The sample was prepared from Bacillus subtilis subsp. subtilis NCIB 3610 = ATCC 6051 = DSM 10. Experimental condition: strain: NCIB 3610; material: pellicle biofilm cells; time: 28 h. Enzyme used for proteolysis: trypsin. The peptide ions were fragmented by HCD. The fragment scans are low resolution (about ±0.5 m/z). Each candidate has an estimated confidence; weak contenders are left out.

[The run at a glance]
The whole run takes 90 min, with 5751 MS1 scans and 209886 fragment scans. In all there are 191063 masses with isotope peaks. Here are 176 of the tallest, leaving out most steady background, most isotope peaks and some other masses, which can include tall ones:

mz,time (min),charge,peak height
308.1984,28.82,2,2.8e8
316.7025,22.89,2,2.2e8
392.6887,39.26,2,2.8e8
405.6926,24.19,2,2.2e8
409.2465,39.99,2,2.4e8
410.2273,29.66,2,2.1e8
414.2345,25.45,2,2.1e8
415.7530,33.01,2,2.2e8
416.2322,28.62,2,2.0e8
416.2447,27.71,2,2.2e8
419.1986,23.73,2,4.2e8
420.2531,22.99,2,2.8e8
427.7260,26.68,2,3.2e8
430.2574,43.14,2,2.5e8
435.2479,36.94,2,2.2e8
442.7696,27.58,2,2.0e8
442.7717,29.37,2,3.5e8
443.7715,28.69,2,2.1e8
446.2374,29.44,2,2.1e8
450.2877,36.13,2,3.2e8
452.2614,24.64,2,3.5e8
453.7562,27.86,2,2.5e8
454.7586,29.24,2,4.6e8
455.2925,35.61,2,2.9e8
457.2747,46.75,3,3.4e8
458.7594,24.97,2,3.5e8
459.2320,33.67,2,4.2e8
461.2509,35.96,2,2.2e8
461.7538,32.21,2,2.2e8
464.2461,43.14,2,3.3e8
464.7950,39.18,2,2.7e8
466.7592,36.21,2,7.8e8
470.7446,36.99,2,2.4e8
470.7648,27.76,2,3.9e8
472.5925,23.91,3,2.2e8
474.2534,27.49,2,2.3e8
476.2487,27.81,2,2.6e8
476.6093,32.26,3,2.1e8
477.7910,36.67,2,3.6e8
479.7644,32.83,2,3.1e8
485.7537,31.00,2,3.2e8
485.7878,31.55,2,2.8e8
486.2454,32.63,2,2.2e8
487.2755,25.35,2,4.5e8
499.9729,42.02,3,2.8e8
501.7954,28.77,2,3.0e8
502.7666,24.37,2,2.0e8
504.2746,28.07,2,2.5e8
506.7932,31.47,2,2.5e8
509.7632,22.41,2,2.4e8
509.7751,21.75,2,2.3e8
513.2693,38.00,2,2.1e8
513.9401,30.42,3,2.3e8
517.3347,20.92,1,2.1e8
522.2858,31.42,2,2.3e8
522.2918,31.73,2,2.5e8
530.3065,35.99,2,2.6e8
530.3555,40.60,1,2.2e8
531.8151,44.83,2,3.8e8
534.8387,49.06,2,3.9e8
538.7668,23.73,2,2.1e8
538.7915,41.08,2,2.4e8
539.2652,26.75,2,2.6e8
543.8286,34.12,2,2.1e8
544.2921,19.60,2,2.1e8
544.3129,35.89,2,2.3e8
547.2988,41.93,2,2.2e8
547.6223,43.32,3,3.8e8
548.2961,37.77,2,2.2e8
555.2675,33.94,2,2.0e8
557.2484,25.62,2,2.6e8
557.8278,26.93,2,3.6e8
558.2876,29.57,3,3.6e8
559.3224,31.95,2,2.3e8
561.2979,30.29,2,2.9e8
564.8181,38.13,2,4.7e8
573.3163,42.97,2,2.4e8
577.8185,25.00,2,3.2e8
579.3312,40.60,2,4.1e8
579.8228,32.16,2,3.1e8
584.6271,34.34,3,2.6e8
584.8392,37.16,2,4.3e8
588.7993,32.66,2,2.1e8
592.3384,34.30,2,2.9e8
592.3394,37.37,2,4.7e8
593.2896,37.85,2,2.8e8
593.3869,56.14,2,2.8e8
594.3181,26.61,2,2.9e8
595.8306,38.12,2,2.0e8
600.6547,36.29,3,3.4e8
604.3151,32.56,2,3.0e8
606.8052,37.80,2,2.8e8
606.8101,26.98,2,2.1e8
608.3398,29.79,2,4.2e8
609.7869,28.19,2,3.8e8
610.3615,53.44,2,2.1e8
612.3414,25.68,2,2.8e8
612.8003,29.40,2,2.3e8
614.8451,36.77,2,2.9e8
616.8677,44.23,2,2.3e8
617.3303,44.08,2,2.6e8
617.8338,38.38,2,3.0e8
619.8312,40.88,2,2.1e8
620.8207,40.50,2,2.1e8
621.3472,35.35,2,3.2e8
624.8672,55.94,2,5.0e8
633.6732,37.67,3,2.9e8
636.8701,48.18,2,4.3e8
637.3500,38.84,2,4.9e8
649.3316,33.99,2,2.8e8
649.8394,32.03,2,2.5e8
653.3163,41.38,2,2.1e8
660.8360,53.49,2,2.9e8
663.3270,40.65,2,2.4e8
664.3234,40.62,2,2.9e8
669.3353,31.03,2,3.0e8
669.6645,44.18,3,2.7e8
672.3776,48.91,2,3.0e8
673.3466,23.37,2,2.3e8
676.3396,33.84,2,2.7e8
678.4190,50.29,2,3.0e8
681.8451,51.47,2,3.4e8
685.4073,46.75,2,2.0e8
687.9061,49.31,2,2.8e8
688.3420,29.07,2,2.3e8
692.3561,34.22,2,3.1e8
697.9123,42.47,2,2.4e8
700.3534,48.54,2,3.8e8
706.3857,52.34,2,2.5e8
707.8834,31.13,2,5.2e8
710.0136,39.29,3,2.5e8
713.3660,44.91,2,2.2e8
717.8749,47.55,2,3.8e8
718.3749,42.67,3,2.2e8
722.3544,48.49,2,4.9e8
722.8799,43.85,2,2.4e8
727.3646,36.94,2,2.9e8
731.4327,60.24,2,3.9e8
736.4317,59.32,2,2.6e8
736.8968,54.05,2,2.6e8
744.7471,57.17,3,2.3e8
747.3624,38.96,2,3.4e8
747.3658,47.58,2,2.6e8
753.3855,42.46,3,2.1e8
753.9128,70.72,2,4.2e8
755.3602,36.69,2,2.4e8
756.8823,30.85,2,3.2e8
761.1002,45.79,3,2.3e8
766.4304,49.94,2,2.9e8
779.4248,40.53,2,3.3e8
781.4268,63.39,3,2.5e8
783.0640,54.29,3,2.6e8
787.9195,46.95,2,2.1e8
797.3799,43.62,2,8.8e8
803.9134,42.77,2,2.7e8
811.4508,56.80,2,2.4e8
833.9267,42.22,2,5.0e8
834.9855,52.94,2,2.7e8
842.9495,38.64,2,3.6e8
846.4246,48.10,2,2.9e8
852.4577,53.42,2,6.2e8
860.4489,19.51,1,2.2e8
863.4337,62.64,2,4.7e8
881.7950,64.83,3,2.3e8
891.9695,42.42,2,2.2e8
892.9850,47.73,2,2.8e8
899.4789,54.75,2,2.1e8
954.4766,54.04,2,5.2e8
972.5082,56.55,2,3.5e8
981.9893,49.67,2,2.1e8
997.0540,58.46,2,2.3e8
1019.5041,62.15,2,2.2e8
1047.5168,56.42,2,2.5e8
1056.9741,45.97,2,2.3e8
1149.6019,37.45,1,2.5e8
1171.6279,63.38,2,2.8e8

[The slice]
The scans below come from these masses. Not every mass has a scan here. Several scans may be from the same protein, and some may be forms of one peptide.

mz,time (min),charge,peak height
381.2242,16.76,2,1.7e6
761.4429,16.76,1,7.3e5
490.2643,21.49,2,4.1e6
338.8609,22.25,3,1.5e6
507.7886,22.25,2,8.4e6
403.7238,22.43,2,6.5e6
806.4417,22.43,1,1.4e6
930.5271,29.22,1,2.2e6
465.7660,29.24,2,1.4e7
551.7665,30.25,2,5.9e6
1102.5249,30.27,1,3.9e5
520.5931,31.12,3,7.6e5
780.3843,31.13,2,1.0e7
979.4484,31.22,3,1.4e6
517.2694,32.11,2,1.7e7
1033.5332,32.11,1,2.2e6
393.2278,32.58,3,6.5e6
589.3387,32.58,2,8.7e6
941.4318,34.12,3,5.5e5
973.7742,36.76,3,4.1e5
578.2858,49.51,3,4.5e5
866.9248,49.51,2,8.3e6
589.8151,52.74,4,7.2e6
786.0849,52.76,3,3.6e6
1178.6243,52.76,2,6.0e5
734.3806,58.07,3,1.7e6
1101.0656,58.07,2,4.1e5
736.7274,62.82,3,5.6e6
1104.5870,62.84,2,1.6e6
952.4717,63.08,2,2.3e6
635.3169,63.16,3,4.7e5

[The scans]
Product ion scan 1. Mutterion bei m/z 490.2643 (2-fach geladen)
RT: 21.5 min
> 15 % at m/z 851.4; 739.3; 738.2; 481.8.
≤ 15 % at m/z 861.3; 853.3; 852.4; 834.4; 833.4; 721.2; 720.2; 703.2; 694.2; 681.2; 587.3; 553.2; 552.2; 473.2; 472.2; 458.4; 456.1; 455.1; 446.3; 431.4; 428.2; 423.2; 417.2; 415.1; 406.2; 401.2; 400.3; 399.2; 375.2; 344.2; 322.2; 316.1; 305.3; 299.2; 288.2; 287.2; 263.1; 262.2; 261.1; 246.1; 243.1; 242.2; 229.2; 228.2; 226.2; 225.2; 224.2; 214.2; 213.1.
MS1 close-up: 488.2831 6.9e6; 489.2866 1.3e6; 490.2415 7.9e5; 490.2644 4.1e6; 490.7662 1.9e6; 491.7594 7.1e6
Proposed peptide: KIGEETFR (0.99)
Peaks accounted for: 214.2 -> a2, 224.2 -> b2-H2O, 242.2 -> b2, 322.2 -> y2, 423.2 -> y3, 552.2 -> y4, 553.2 -> y4 iso1, 681.2 -> y5, 721.2 -> y6-NH3, 738.2 -> y6, 739.3 -> y6 iso1, 851.4 -> y7, 852.4 -> y7 iso1

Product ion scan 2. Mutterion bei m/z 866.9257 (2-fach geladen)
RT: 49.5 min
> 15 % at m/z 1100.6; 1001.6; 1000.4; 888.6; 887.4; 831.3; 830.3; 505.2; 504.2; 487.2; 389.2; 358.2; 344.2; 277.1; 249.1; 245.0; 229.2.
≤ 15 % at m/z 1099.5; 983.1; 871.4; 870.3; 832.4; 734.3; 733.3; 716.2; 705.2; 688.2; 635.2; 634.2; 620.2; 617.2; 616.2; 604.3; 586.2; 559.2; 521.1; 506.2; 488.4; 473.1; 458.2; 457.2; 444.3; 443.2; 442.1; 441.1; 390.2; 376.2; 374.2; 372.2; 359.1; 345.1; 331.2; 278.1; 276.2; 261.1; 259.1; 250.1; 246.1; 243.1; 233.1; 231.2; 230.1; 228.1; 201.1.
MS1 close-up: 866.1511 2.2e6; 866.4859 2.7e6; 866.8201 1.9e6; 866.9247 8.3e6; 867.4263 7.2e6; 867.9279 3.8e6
Proposed peptide: EFLDEVLGPNDDITR (0.99)
Peaks accounted for: 249.1 -> a2, 259.1 -> b2-H2O or y2-NH3, 276.2 -> y2, 277.1 -> b2, 372.2 -> b3-H2O or y3-NH3, 389.2 -> y3, 390.2 -> b3, 444.3 -> y8++, 487.2 -> b4-H2O or y4-NH3, 504.2 -> y4, 505.2 -> b4, 506.2 -> b4 iso1, 616.2 -> b5-H2O, 634.2 -> b5, 705.2 -> a6, 733.3 -> y6 or b6, 830.3 -> y7, 870.3 -> y8-NH3, 887.4 -> y8, 1000.4 -> y9, 1099.5 -> y10

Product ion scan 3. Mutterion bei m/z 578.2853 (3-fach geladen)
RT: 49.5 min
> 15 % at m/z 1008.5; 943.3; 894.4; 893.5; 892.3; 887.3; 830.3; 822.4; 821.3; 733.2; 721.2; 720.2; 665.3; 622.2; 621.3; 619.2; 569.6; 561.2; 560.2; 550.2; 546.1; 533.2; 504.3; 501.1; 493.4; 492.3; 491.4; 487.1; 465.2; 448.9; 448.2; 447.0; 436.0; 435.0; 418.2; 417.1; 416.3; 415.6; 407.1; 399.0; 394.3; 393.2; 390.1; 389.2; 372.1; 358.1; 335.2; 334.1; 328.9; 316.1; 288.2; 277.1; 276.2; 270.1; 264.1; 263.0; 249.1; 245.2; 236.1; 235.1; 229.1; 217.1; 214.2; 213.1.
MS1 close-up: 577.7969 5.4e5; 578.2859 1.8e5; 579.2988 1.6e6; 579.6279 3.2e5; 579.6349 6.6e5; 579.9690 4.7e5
The same neutral mass as scan 2, in a different charge state and at about the same time. The peaks in common include scan 2's y2, y3, y4, y7 and y8.
Proposed peptide: EFLDEVLGPNDDITR (0.99)
Peaks accounted for: 249.1 -> a2, 276.2 -> y2, 372.1 -> b3-H2O or y3-NH3, 389.2 -> y3, 415.6 -> y7++, 487.1 -> b4-H2O or y4-NH3, 501.1 -> y9++ or b9++, 504.3 -> y4, 550.2 -> y10++, 619.2 -> y5, 733.2 -> y6 or b6, 830.3 -> y7, 887.3 -> y8

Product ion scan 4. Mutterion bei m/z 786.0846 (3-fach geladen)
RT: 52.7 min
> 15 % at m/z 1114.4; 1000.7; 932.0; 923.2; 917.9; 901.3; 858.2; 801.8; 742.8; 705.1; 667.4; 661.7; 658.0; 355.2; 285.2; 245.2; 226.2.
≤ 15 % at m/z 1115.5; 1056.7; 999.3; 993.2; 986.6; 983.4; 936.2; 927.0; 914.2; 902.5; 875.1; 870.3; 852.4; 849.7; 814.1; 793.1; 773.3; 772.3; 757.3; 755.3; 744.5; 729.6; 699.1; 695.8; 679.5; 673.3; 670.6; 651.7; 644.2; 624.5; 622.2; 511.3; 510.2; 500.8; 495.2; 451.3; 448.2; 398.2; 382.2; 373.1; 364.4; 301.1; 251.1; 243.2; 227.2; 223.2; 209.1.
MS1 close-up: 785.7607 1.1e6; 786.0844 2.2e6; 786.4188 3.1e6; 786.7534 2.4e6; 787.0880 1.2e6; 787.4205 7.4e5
Proposed peptide: KPFHYVEVNKDEDLFHLLI (0.98)
Peaks accounted for: 226.2 -> b2, 245.2 -> y2, 373.1 -> b3, 451.3 -> b7++, 495.2 -> y4, 510.2 -> b4, 622.2 -> y10++ or b10++, 667.4 -> b16+++, 673.3 -> b5, 679.5 -> b11++, 705.1 -> b17+++ or y17-H2O+++, 772.3 -> b6, 793.1 -> y13++, 801.8 -> b13++, 852.4 -> y7-H2O, 858.2 -> b14++, 870.3 -> y7, 901.3 -> b7, 902.5 -> b7 iso1, 932.0 -> b15++, 983.4 -> b8-NH3 or y16-H2O++, 999.3 -> y8, 1000.7 -> b8, 1056.7 -> b17++

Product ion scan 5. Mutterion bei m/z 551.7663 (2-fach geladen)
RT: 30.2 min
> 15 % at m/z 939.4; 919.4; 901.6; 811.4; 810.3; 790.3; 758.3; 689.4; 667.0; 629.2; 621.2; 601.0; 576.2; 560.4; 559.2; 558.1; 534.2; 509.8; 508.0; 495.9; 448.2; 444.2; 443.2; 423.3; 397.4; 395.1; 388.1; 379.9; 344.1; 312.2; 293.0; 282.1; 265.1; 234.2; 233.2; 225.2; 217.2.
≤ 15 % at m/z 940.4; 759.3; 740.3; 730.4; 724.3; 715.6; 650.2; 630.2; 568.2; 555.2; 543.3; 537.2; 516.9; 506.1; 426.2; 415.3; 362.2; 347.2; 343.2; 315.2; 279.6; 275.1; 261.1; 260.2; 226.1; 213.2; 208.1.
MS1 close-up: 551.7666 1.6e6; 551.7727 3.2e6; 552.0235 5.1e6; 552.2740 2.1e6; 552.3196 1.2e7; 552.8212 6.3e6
Proposed peptide: YEC(+57.02)NIYLK (0.90)
Peaks accounted for: 260.2 -> y2, 265.1 -> a2, 275.1 -> b2-H2O, 293.0 -> b2, 423.3 -> y3, 650.2 -> y5, 810.3 -> y6, 811.4 -> y6 iso1, 939.4 -> y7, 940.4 -> y7 iso1

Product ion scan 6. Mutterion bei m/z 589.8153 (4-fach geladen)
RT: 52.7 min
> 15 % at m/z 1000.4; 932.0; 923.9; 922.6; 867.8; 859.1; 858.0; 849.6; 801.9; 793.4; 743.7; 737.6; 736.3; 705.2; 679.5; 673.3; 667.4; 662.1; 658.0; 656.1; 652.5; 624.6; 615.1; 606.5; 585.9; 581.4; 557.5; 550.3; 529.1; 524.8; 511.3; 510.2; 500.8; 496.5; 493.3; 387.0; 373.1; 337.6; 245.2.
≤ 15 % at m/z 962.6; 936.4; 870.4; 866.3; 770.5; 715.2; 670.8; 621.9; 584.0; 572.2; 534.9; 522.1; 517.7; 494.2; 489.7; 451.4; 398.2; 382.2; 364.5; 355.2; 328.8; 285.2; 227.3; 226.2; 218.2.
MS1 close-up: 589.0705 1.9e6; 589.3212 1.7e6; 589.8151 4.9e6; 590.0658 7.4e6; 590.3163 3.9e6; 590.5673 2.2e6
The same neutral mass as scan 4, in a different charge state and at about the same time. Recurring here: scan 4's b5, b7++, b8, b14++, b16+++, y2, y7 and y13++.
Proposed peptide: KPFHYVEVNKDEDLFHLLI (0.99)
Peaks accounted for: 226.2 -> b2, 245.2 -> y2, 355.2 -> b3-H2O, 373.1 -> b3, 451.4 -> b7++, 493.3 -> b4-NH3, 496.5 -> b12+++, 510.2 -> b4, 529.1 -> y13+++, 621.9 -> y10++ or b10++, 662.1 -> y16+++, 667.4 -> b16+++, 673.3 -> b5, 743.7 -> b12++ or y18+++, 793.4 -> y13++, 858.0 -> b14++, 870.4 -> y7, 922.6 -> b15-H2O++, 923.9 -> y15++, 1000.4 -> b8

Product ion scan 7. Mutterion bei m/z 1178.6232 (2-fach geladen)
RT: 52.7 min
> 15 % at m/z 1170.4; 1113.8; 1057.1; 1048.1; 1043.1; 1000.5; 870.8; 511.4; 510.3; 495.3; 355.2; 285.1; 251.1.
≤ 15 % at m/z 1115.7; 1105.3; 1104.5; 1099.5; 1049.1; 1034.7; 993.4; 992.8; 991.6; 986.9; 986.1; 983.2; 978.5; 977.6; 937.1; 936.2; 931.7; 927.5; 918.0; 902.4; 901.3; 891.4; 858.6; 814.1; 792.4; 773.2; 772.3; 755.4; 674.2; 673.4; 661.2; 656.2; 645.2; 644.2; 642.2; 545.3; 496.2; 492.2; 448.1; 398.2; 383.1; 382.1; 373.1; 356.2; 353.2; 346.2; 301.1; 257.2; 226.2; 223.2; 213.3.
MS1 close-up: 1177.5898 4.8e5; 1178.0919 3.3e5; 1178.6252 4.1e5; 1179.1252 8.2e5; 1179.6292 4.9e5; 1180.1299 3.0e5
Same neutral mass as scan 4, in a different charge state and at about the same time. Recurring here: that scan's b2, b3, b4, b5, b6, b7, b8 and y4.
Proposed peptide: KPFHYVEVNKDEDLFHLLI (0.99)
Peaks accounted for: 226.2 -> b2, 355.2 -> b3-H2O, 373.1 -> b3, 492.2 -> b4-H2O, 495.3 -> y4, 510.3 -> b4, 656.2 -> b5-NH3, 673.4 -> b5, 674.2 -> b5 iso1, 755.4 -> b6-NH3, 772.3 -> b6, 901.3 -> b7, 1000.5 -> b8, 1170.4 -> parent-NH3++

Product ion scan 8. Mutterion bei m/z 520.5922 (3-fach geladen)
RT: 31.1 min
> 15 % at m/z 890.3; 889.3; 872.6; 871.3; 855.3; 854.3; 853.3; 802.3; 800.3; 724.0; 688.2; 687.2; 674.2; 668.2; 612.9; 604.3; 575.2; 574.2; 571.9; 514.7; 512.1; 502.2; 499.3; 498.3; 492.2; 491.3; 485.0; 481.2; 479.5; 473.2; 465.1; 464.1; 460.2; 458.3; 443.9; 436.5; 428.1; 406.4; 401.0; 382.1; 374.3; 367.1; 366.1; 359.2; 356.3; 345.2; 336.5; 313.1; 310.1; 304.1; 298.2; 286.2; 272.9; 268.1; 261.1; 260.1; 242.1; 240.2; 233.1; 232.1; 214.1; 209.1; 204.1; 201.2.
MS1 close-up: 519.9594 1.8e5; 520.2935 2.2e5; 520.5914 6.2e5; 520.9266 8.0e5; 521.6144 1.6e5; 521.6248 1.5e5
Proposed peptide: NVVC(+57.02)VVSGGNNDIGR (0.99)
Peaks accounted for: 214.1 -> b2 or y2-H2O, 232.1 -> y2, 313.1 -> b3, 345.2 -> y3, 460.2 -> y4, 473.2 -> b4, 514.7 -> parent-H2O+++, 574.2 -> y5, 674.2 -> y13++, 688.2 -> y6, 802.3 -> y8, 889.3 -> y9, 890.3 -> y9 iso1

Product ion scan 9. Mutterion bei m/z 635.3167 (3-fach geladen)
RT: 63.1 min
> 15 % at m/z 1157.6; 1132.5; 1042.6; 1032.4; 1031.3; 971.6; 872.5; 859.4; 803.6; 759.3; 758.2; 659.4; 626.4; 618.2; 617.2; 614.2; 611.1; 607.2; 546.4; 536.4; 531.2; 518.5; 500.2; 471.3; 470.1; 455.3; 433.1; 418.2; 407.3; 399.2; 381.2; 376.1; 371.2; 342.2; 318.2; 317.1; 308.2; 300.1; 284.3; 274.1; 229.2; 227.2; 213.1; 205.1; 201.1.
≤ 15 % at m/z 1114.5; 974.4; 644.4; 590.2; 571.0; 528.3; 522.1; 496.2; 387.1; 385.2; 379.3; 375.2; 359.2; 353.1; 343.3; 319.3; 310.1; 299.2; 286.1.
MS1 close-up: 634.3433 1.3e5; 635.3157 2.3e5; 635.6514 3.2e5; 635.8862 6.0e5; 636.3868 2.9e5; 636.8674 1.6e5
Proposed peptide: GFIDIILTGDTFDDAYK (0.99)
Peaks accounted for: 205.1 -> b2, 300.1 -> b3-H2O, 310.1 -> y2, 381.2 -> y3, 433.1 -> b4, 496.2 -> y4, 528.3 -> b5-H2O, 546.4 -> b5, 611.1 -> y5, 659.4 -> b6, 758.2 -> y6, 859.4 -> y7, 974.4 -> y8, 1031.3 -> y9, 1032.4 -> y9 iso1, 1132.5 -> y10

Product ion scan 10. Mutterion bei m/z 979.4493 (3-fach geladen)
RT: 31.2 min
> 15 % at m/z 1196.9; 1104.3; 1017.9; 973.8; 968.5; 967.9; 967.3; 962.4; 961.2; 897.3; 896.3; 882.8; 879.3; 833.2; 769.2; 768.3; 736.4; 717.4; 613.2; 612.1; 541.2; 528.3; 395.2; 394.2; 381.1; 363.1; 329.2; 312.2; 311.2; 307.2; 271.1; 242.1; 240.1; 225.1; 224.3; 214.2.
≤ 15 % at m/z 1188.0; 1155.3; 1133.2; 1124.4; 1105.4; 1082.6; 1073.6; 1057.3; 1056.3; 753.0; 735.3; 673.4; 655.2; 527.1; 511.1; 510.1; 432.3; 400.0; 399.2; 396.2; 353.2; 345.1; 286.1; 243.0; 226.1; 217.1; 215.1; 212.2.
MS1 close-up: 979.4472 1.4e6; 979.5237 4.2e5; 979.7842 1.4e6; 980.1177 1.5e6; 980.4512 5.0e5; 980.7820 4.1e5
Proposed peptide: QLSSEQTENGVVC(+57.02)ASAGNHAQGVAFSC(+57.02)K (0.99)
Peaks accounted for: 214.2 -> a2, 225.1 -> b2-NH3, 242.1 -> b2, 271.1 -> y4++, 307.2 -> y2, 311.2 -> b3-H2O, 312.2 -> b3-NH3, 329.2 -> b3, 394.2 -> y3, 395.2 -> y3 iso1, 399.2 -> b4-NH3, 528.3 -> b5-NH3, 541.2 -> y4, 612.1 -> y5, 613.2 -> y5 iso1, 655.2 -> b6-H2O, 673.4 -> b6, 717.4 -> y14++, 768.3 -> y7, 833.2 -> y16++, 879.3 -> y8-NH3, 882.8 -> y17++, 896.3 -> y8, 967.3 -> y9, 973.8 -> parent-H2O+++, 1017.9 -> y20++, 1104.3 -> y10 or b22-H2O++, 1196.9 -> y23++

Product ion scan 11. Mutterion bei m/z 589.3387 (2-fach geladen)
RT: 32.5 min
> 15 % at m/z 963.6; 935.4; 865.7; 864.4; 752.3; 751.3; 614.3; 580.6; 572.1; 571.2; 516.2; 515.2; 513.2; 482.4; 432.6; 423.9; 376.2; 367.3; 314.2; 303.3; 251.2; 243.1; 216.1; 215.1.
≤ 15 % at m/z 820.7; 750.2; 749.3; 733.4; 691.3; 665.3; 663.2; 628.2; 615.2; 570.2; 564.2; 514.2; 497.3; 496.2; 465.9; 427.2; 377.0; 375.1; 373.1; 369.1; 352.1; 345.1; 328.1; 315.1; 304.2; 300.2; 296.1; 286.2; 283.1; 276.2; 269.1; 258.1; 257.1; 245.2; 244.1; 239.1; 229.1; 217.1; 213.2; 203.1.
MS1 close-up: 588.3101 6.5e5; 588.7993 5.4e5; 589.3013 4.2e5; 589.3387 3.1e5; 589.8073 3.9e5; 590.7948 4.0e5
Proposed peptide: DVVIHTPLQR (0.99)
Peaks accounted for: 215.1 -> b2, 286.2 -> a3, 296.1 -> b3-H2O, 303.3 -> y2, 314.2 -> b3, 367.3 -> y6-H2O++, 376.2 -> y6++, 427.2 -> b4, 482.4 -> y8++, 496.2 -> y4-NH3, 513.2 -> y4, 514.2 -> y4 iso1, 564.2 -> b5, 580.6 -> parent-H2O++, 614.3 -> y5, 615.2 -> y5 iso1, 665.3 -> b6, 733.4 -> y6-H2O, 751.3 -> y6, 752.3 -> y6 iso1, 864.4 -> y7, 963.6 -> y8

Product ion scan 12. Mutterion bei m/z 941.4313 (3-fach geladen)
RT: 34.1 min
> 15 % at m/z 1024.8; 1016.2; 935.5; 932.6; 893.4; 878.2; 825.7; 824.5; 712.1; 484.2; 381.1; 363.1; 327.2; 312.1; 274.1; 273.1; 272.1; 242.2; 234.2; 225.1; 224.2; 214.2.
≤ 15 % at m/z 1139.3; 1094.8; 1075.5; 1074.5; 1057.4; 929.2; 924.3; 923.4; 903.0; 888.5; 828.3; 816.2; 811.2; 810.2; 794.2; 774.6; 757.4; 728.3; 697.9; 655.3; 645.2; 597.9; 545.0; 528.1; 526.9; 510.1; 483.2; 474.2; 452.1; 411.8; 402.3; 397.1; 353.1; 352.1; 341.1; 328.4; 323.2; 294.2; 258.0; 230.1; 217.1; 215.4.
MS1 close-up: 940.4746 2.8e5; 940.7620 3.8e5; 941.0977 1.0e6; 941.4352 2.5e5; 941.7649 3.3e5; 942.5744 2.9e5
Proposed peptide: QLSSEQTENGVVCASAGNHAQGVAFSCK (0.90)
Peaks accounted for: 214.2 -> a2, 224.2 -> b2-H2O, 242.2 -> b2, 484.2 -> y4, 655.3 -> b6-H2O, 825.7 -> y17++, 888.5 -> b18++, 935.5 -> parent-H2O+++, 1057.4 -> b10-NH3, 1074.5 -> b10

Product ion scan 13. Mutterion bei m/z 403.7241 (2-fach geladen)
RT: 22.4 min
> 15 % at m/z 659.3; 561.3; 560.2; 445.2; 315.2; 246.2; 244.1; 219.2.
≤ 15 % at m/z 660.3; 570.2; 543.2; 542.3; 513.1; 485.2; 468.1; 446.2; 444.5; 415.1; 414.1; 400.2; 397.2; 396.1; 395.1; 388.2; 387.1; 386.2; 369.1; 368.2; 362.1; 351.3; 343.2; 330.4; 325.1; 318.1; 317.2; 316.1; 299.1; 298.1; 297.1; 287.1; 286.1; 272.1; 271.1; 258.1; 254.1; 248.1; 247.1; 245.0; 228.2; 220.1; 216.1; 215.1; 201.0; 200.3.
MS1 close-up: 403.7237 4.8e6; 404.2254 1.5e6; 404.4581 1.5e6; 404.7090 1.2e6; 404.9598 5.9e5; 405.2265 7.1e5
Proposed peptide: FVDGAAVK (0.99)
Peaks accounted for: 219.2 -> a2, 228.2 -> y2-H2O, 246.2 -> y2, 247.1 -> b2, 317.2 -> y3, 388.2 -> y4, 445.2 -> y5, 446.2 -> y5 iso1, 542.3 -> y6-H2O, 560.2 -> y6, 659.3 -> y7, 660.3 -> b7

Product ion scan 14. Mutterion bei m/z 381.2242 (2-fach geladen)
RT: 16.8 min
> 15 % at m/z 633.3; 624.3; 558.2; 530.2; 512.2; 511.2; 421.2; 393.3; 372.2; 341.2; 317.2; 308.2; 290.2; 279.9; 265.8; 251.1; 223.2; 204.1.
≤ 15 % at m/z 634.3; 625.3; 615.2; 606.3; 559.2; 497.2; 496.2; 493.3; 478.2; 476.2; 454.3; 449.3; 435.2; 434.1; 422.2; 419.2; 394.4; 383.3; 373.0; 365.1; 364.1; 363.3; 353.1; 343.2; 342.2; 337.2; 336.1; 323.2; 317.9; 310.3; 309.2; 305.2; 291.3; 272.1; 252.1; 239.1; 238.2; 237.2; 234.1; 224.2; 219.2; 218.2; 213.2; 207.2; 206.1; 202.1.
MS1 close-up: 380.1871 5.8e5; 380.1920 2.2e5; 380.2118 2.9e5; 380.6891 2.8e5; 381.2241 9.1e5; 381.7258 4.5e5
Proposed peptide: HLGIHGK (0.99)
Peaks accounted for: 204.1 -> y2, 223.2 -> a2, 251.1 -> b2, 279.9 -> b5++, 290.2 -> b3-H2O, 308.2 -> b3, 323.2 -> y3-H2O, 341.2 -> y3, 372.2 -> parent-H2O++, 421.2 -> b4, 422.2 -> b4 iso1, 454.3 -> y4, 511.2 -> y5, 512.2 -> y5 iso1, 558.2 -> b5, 559.2 -> b5 iso1, 615.2 -> b6, 624.3 -> y6, 625.3 -> y6 iso1

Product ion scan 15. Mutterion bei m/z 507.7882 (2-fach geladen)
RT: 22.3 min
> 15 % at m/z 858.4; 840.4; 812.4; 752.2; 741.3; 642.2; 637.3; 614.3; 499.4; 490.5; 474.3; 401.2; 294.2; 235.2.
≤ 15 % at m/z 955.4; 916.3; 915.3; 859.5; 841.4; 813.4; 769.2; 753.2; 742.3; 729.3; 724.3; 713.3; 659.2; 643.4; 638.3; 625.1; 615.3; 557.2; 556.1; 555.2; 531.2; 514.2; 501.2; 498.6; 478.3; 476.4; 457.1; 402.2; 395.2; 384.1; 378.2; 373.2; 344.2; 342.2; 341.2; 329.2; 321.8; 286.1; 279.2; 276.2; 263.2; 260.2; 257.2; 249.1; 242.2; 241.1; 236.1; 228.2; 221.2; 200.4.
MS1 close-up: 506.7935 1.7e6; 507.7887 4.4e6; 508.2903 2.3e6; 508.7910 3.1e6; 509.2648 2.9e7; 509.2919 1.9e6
Proposed peptide: REDLQVVR (0.99)
Peaks accounted for: 286.1 -> b2, 384.1 -> b3-NH3, 401.2 -> b3, 402.2 -> b3 iso1, 501.2 -> y4, 514.2 -> b4, 614.3 -> y5, 615.3 -> y5 iso1, 642.2 -> b5, 643.4 -> b5 iso1, 713.3 -> a6, 724.3 -> b6-NH3, 729.3 -> y6, 741.3 -> b6, 742.3 -> b6 iso1, 812.4 -> a7, 840.4 -> b7, 858.4 -> y7, 859.5 -> y7 iso1

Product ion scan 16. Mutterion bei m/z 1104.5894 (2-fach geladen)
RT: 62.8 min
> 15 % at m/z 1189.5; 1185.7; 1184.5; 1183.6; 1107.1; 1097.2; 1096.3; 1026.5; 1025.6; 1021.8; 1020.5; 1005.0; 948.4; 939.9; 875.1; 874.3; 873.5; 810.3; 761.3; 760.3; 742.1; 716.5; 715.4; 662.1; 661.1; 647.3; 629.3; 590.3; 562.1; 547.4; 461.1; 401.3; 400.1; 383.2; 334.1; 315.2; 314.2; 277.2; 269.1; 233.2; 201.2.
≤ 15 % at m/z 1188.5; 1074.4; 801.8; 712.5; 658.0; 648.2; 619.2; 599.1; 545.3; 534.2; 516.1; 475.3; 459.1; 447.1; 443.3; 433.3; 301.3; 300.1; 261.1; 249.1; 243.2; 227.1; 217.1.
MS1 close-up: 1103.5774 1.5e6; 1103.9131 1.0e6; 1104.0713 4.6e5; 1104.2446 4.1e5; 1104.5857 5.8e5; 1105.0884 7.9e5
Proposed peptide: SLIFEGLQHYFIVNFPQR (0.99)
Peaks accounted for: 201.2 -> b2, 314.2 -> b3, 400.1 -> y3, 401.3 -> y3 iso1, 433.3 -> a4, 443.3 -> b4-H2O, 461.1 -> b4, 547.4 -> y4, 590.3 -> b5, 619.2 -> a6, 629.3 -> b6-H2O, 647.3 -> b6, 648.2 -> b6 iso1, 661.1 -> y5 or y10++, 760.3 -> y6 or b7, 810.3 -> y13++, 873.5 -> y7, 948.4 -> y15++, 1020.5 -> y8, 1025.6 -> b9, 1183.6 -> y9, 1188.5 -> b10

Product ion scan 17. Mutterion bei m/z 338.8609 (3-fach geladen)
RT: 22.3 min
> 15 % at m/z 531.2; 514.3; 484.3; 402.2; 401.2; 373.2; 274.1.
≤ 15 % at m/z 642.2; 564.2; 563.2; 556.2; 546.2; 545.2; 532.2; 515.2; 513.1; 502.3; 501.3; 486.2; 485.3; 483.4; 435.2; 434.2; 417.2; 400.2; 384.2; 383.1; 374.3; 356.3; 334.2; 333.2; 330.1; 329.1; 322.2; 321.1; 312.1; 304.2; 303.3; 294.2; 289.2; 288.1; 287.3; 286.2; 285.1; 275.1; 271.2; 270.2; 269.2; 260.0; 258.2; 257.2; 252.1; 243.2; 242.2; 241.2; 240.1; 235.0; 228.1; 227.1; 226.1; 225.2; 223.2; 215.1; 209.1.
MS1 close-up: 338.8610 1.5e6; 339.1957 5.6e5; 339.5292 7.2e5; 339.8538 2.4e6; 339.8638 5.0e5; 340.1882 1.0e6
The same neutral mass as scan 15, in a different charge state and at about the same time. Shared peaks include scan 15's b2, b3, b4, b5 and y4.
Proposed peptide: REDLQVVR (0.95)
Peaks accounted for: 257.2 -> y2-NH3, 274.1 -> y2, 286.2 -> b2, 373.2 -> y3, 374.3 -> y3 iso1, 401.2 -> b3, 402.2 -> b3 iso1, 484.3 -> y4-NH3, 485.3 -> y4-NH3 iso1, 501.3 -> y4, 502.3 -> y4 iso1, 514.3 -> b4, 515.2 -> b4 iso1, 642.2 -> b5

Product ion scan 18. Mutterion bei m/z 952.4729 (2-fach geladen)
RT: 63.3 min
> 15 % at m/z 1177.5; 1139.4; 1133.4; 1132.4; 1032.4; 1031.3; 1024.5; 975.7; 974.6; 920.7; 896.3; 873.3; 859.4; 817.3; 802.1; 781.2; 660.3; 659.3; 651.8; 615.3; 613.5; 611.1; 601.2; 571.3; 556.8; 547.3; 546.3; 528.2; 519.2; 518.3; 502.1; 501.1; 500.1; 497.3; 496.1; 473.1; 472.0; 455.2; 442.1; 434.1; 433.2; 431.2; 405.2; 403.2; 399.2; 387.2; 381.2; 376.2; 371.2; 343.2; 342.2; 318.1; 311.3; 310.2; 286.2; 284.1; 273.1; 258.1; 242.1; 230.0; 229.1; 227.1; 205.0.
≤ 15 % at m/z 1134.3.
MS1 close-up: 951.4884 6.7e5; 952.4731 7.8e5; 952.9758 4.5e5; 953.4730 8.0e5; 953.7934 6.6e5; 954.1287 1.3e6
Same neutral mass as scan 9, in a different charge state and at about the same time. The peaks in common include that scan's b6, y2, y3, y4, y5, y7, y9 and y10.
Proposed peptide: GFIDIILTGDTFDDAYK (0.99)
Peaks accounted for: 205.0 -> b2, 310.2 -> y2, 318.1 -> b3, 381.2 -> y3, 405.2 -> a4, 433.2 -> b4, 496.1 -> y4, 518.3 -> a5, 528.2 -> b5-H2O, 546.3 -> b5, 611.1 -> y5, 659.3 -> b6, 859.4 -> y7, 1031.3 -> y9, 1132.4 -> y10

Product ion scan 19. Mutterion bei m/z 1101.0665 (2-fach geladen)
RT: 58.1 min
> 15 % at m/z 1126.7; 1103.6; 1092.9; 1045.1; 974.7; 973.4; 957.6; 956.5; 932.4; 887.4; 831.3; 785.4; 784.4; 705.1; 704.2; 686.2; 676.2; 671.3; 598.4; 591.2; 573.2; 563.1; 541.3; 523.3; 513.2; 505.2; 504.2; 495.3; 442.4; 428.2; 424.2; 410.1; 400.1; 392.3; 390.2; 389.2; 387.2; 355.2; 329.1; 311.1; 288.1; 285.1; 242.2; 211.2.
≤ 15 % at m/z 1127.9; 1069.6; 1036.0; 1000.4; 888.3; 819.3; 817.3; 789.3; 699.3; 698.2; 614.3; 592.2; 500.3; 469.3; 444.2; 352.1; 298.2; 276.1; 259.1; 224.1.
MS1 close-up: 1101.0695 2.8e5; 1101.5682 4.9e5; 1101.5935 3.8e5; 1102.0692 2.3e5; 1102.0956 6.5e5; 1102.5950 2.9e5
Against scan 2, the neutral mass is about 468.28 Da heavier. The peaks in common include scan 2's y2, y3, y4, y8 and y9. Moved by the same mass: scan 2's b4 to 973.4 (b9 here).
Proposed peptide: AGALREFLDEVLGPNDDITR (0.90)
Peaks accounted for: 259.1 -> y2-NH3, 276.1 -> y2, 285.1 -> a4, 389.2 -> y3, 390.2 -> y3 iso1, 469.3 -> b5, 504.2 -> y4, 505.2 -> y4 iso1, 598.4 -> b6, 887.4 -> y8, 888.3 -> y8 iso1, 956.5 -> b9-NH3, 957.6 -> b9-NH3 iso1, 973.4 -> b9, 1000.4 -> y9

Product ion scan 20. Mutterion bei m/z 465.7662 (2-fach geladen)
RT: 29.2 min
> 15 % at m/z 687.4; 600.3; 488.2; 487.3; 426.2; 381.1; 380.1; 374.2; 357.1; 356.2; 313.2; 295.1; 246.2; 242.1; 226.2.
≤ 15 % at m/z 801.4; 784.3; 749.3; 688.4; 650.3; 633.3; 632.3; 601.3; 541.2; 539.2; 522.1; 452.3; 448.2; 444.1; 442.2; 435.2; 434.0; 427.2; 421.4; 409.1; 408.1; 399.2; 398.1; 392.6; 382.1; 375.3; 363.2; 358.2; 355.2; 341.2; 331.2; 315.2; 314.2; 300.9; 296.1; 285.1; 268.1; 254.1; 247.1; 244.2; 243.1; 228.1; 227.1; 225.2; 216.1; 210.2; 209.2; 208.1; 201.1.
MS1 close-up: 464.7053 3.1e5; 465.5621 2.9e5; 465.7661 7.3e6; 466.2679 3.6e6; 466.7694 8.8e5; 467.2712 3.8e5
Proposed peptide: ENSLIQVK (0.99)
Peaks accounted for: 216.1 -> a2, 226.2 -> b2-H2O, 228.1 -> y2-H2O, 244.2 -> b2 or y4++, 246.2 -> y2, 313.2 -> b3-H2O, 331.2 -> b3, 356.2 -> y3-H2O, 357.1 -> y3-NH3, 358.2 -> y3-NH3 iso1, 374.2 -> y3, 375.3 -> y3 iso1, 426.2 -> b4-H2O, 444.1 -> b4, 487.3 -> y4, 488.2 -> y4 iso1, 539.2 -> b5-H2O, 600.3 -> y5, 601.3 -> y5 iso1, 687.4 -> y6, 688.4 -> y6 iso1

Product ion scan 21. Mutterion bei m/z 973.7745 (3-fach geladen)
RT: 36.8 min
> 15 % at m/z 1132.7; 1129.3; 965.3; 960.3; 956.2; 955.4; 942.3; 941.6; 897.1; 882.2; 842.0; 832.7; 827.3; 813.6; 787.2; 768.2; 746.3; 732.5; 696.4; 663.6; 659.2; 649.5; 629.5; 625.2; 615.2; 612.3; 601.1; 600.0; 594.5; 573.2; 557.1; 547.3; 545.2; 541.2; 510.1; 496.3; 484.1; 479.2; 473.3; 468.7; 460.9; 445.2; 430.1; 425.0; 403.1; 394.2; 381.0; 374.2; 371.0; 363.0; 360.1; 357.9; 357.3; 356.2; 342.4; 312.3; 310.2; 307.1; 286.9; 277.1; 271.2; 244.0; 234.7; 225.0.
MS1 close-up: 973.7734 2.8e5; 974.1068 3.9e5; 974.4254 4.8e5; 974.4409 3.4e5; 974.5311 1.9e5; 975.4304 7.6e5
Against scan 10, the neutral mass is about 17.02 Da lighter. Recurring here: scan 10's y2, y3, y4, y5, y7 and y16++. Moved by the same mass: scan 10's b2 to 225.0.
Proposed peptide: (-17.03)-QLSSEQTENGVVC(+57.02)ASAGNHAQGVAFSC(+57.02)K (0.90)
Peaks accounted for: 225.0 -> b2, 307.1 -> y2, 356.2 -> y6++, 371.0 -> a4, 381.0 -> b4-H2O, 394.2 -> y3, 510.1 -> b5-H2O, 541.2 -> y4, 612.3 -> y5, 768.2 -> y7, 787.2 -> b15++, 832.7 -> y16++, 882.2 -> y17++, 960.3 -> y19++, 1132.7 -> y22++

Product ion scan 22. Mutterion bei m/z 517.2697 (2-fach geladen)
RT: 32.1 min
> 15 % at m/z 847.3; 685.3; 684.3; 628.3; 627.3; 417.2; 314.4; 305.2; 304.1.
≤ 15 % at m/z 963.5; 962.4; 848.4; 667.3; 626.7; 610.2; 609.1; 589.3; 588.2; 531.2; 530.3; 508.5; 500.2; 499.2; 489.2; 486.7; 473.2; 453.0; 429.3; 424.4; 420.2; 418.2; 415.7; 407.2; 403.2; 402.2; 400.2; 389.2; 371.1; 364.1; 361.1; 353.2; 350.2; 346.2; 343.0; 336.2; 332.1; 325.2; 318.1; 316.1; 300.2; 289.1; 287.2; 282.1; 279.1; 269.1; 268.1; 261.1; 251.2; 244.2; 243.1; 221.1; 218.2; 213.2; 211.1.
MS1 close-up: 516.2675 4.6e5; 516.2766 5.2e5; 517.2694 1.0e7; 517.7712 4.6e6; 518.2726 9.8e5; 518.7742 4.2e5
Proposed peptide: ADYGPLIER (0.99)
Peaks accounted for: 304.1 -> y2, 305.2 -> y5-H2O++, 314.4 -> y5++, 332.1 -> b3-H2O, 343.0 -> y6++, 350.2 -> b3, 389.2 -> b4-H2O, 400.2 -> y3-NH3, 407.2 -> b4, 417.2 -> y3, 418.2 -> y3 iso1, 530.3 -> y4, 531.2 -> y4 iso1, 589.3 -> a6, 627.3 -> y5, 628.3 -> y5 iso1, 667.3 -> y6-NH3, 684.3 -> y6, 685.3 -> y6 iso1, 847.3 -> y7, 848.4 -> y7 iso1, 962.4 -> y8, 963.5 -> y8 iso1

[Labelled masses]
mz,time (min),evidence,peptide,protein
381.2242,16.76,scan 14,HLGIHGK,ilvA
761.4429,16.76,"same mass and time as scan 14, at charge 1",HLGIHGK,ilvA
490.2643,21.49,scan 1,KIGEETFR,ilvA
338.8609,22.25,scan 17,REDLQVVR,ilvA
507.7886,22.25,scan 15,REDLQVVR,ilvA
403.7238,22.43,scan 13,FVDGAAVK,ilvA
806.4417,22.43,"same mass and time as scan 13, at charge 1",FVDGAAVK,ilvA
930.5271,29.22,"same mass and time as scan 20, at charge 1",ENSLIQVK,ilvA
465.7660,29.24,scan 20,ENSLIQVK,ilvA
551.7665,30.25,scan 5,YEC(+57.02)NIYLK,ilvA
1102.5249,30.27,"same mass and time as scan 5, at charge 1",YEC(+57.02)NIYLK,ilvA
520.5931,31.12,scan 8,NVVC(+57.02)VVSGGNNDIGR,ilvA
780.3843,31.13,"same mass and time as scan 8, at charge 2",NVVC(+57.02)VVSGGNNDIGR,ilvA
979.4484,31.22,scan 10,QLSSEQTENGVVC(+57.02)ASAGNHAQGVAFSC(+57.02)K,ilvA
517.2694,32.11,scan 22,ADYGPLIER,ilvA
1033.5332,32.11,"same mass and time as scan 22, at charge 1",ADYGPLIER,ilvA
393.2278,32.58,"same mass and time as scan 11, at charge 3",DVVIHTPLQR,ilvA
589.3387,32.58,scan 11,DVVIHTPLQR,ilvA
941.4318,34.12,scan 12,QLSSEQTENGVVCASAGNHAQGVAFSCK,ilvA
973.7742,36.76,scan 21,(-17.03)-QLSSEQTENGVVC(+57.02)ASAGNHAQGVAFSC(+57.02)K,ilvA
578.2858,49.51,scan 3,EFLDEVLGPNDDITR,ilvA
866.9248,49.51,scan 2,EFLDEVLGPNDDITR,ilvA
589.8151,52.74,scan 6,KPFHYVEVNKDEDLFHLLI,ilvA
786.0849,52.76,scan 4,KPFHYVEVNKDEDLFHLLI,ilvA
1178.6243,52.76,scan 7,KPFHYVEVNKDEDLFHLLI,ilvA
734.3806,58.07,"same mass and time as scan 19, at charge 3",AGALREFLDEVLGPNDDITR,ilvA
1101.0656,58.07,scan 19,AGALREFLDEVLGPNDDITR,ilvA
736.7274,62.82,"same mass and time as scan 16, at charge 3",SLIFEGLQHYFIVNFPQR,ilvA
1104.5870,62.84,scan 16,SLIFEGLQHYFIVNFPQR,ilvA
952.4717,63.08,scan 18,GFIDIILTGDTFDDAYK,a variant or close relative of ilvA
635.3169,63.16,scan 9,GFIDIILTGDTFDDAYK,a variant or close relative of ilvA

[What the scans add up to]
- Scans 1, 2, 3, 4, 5, 6, 7, 8, 9, 10, 11, 12, 13, 14, 15, 16, 17, 18, 19, 20, 21 and 22: 15 peptides of L-threonine dehydratase biosynthetic IlvA (ilvA, P37946) or of its close relatives.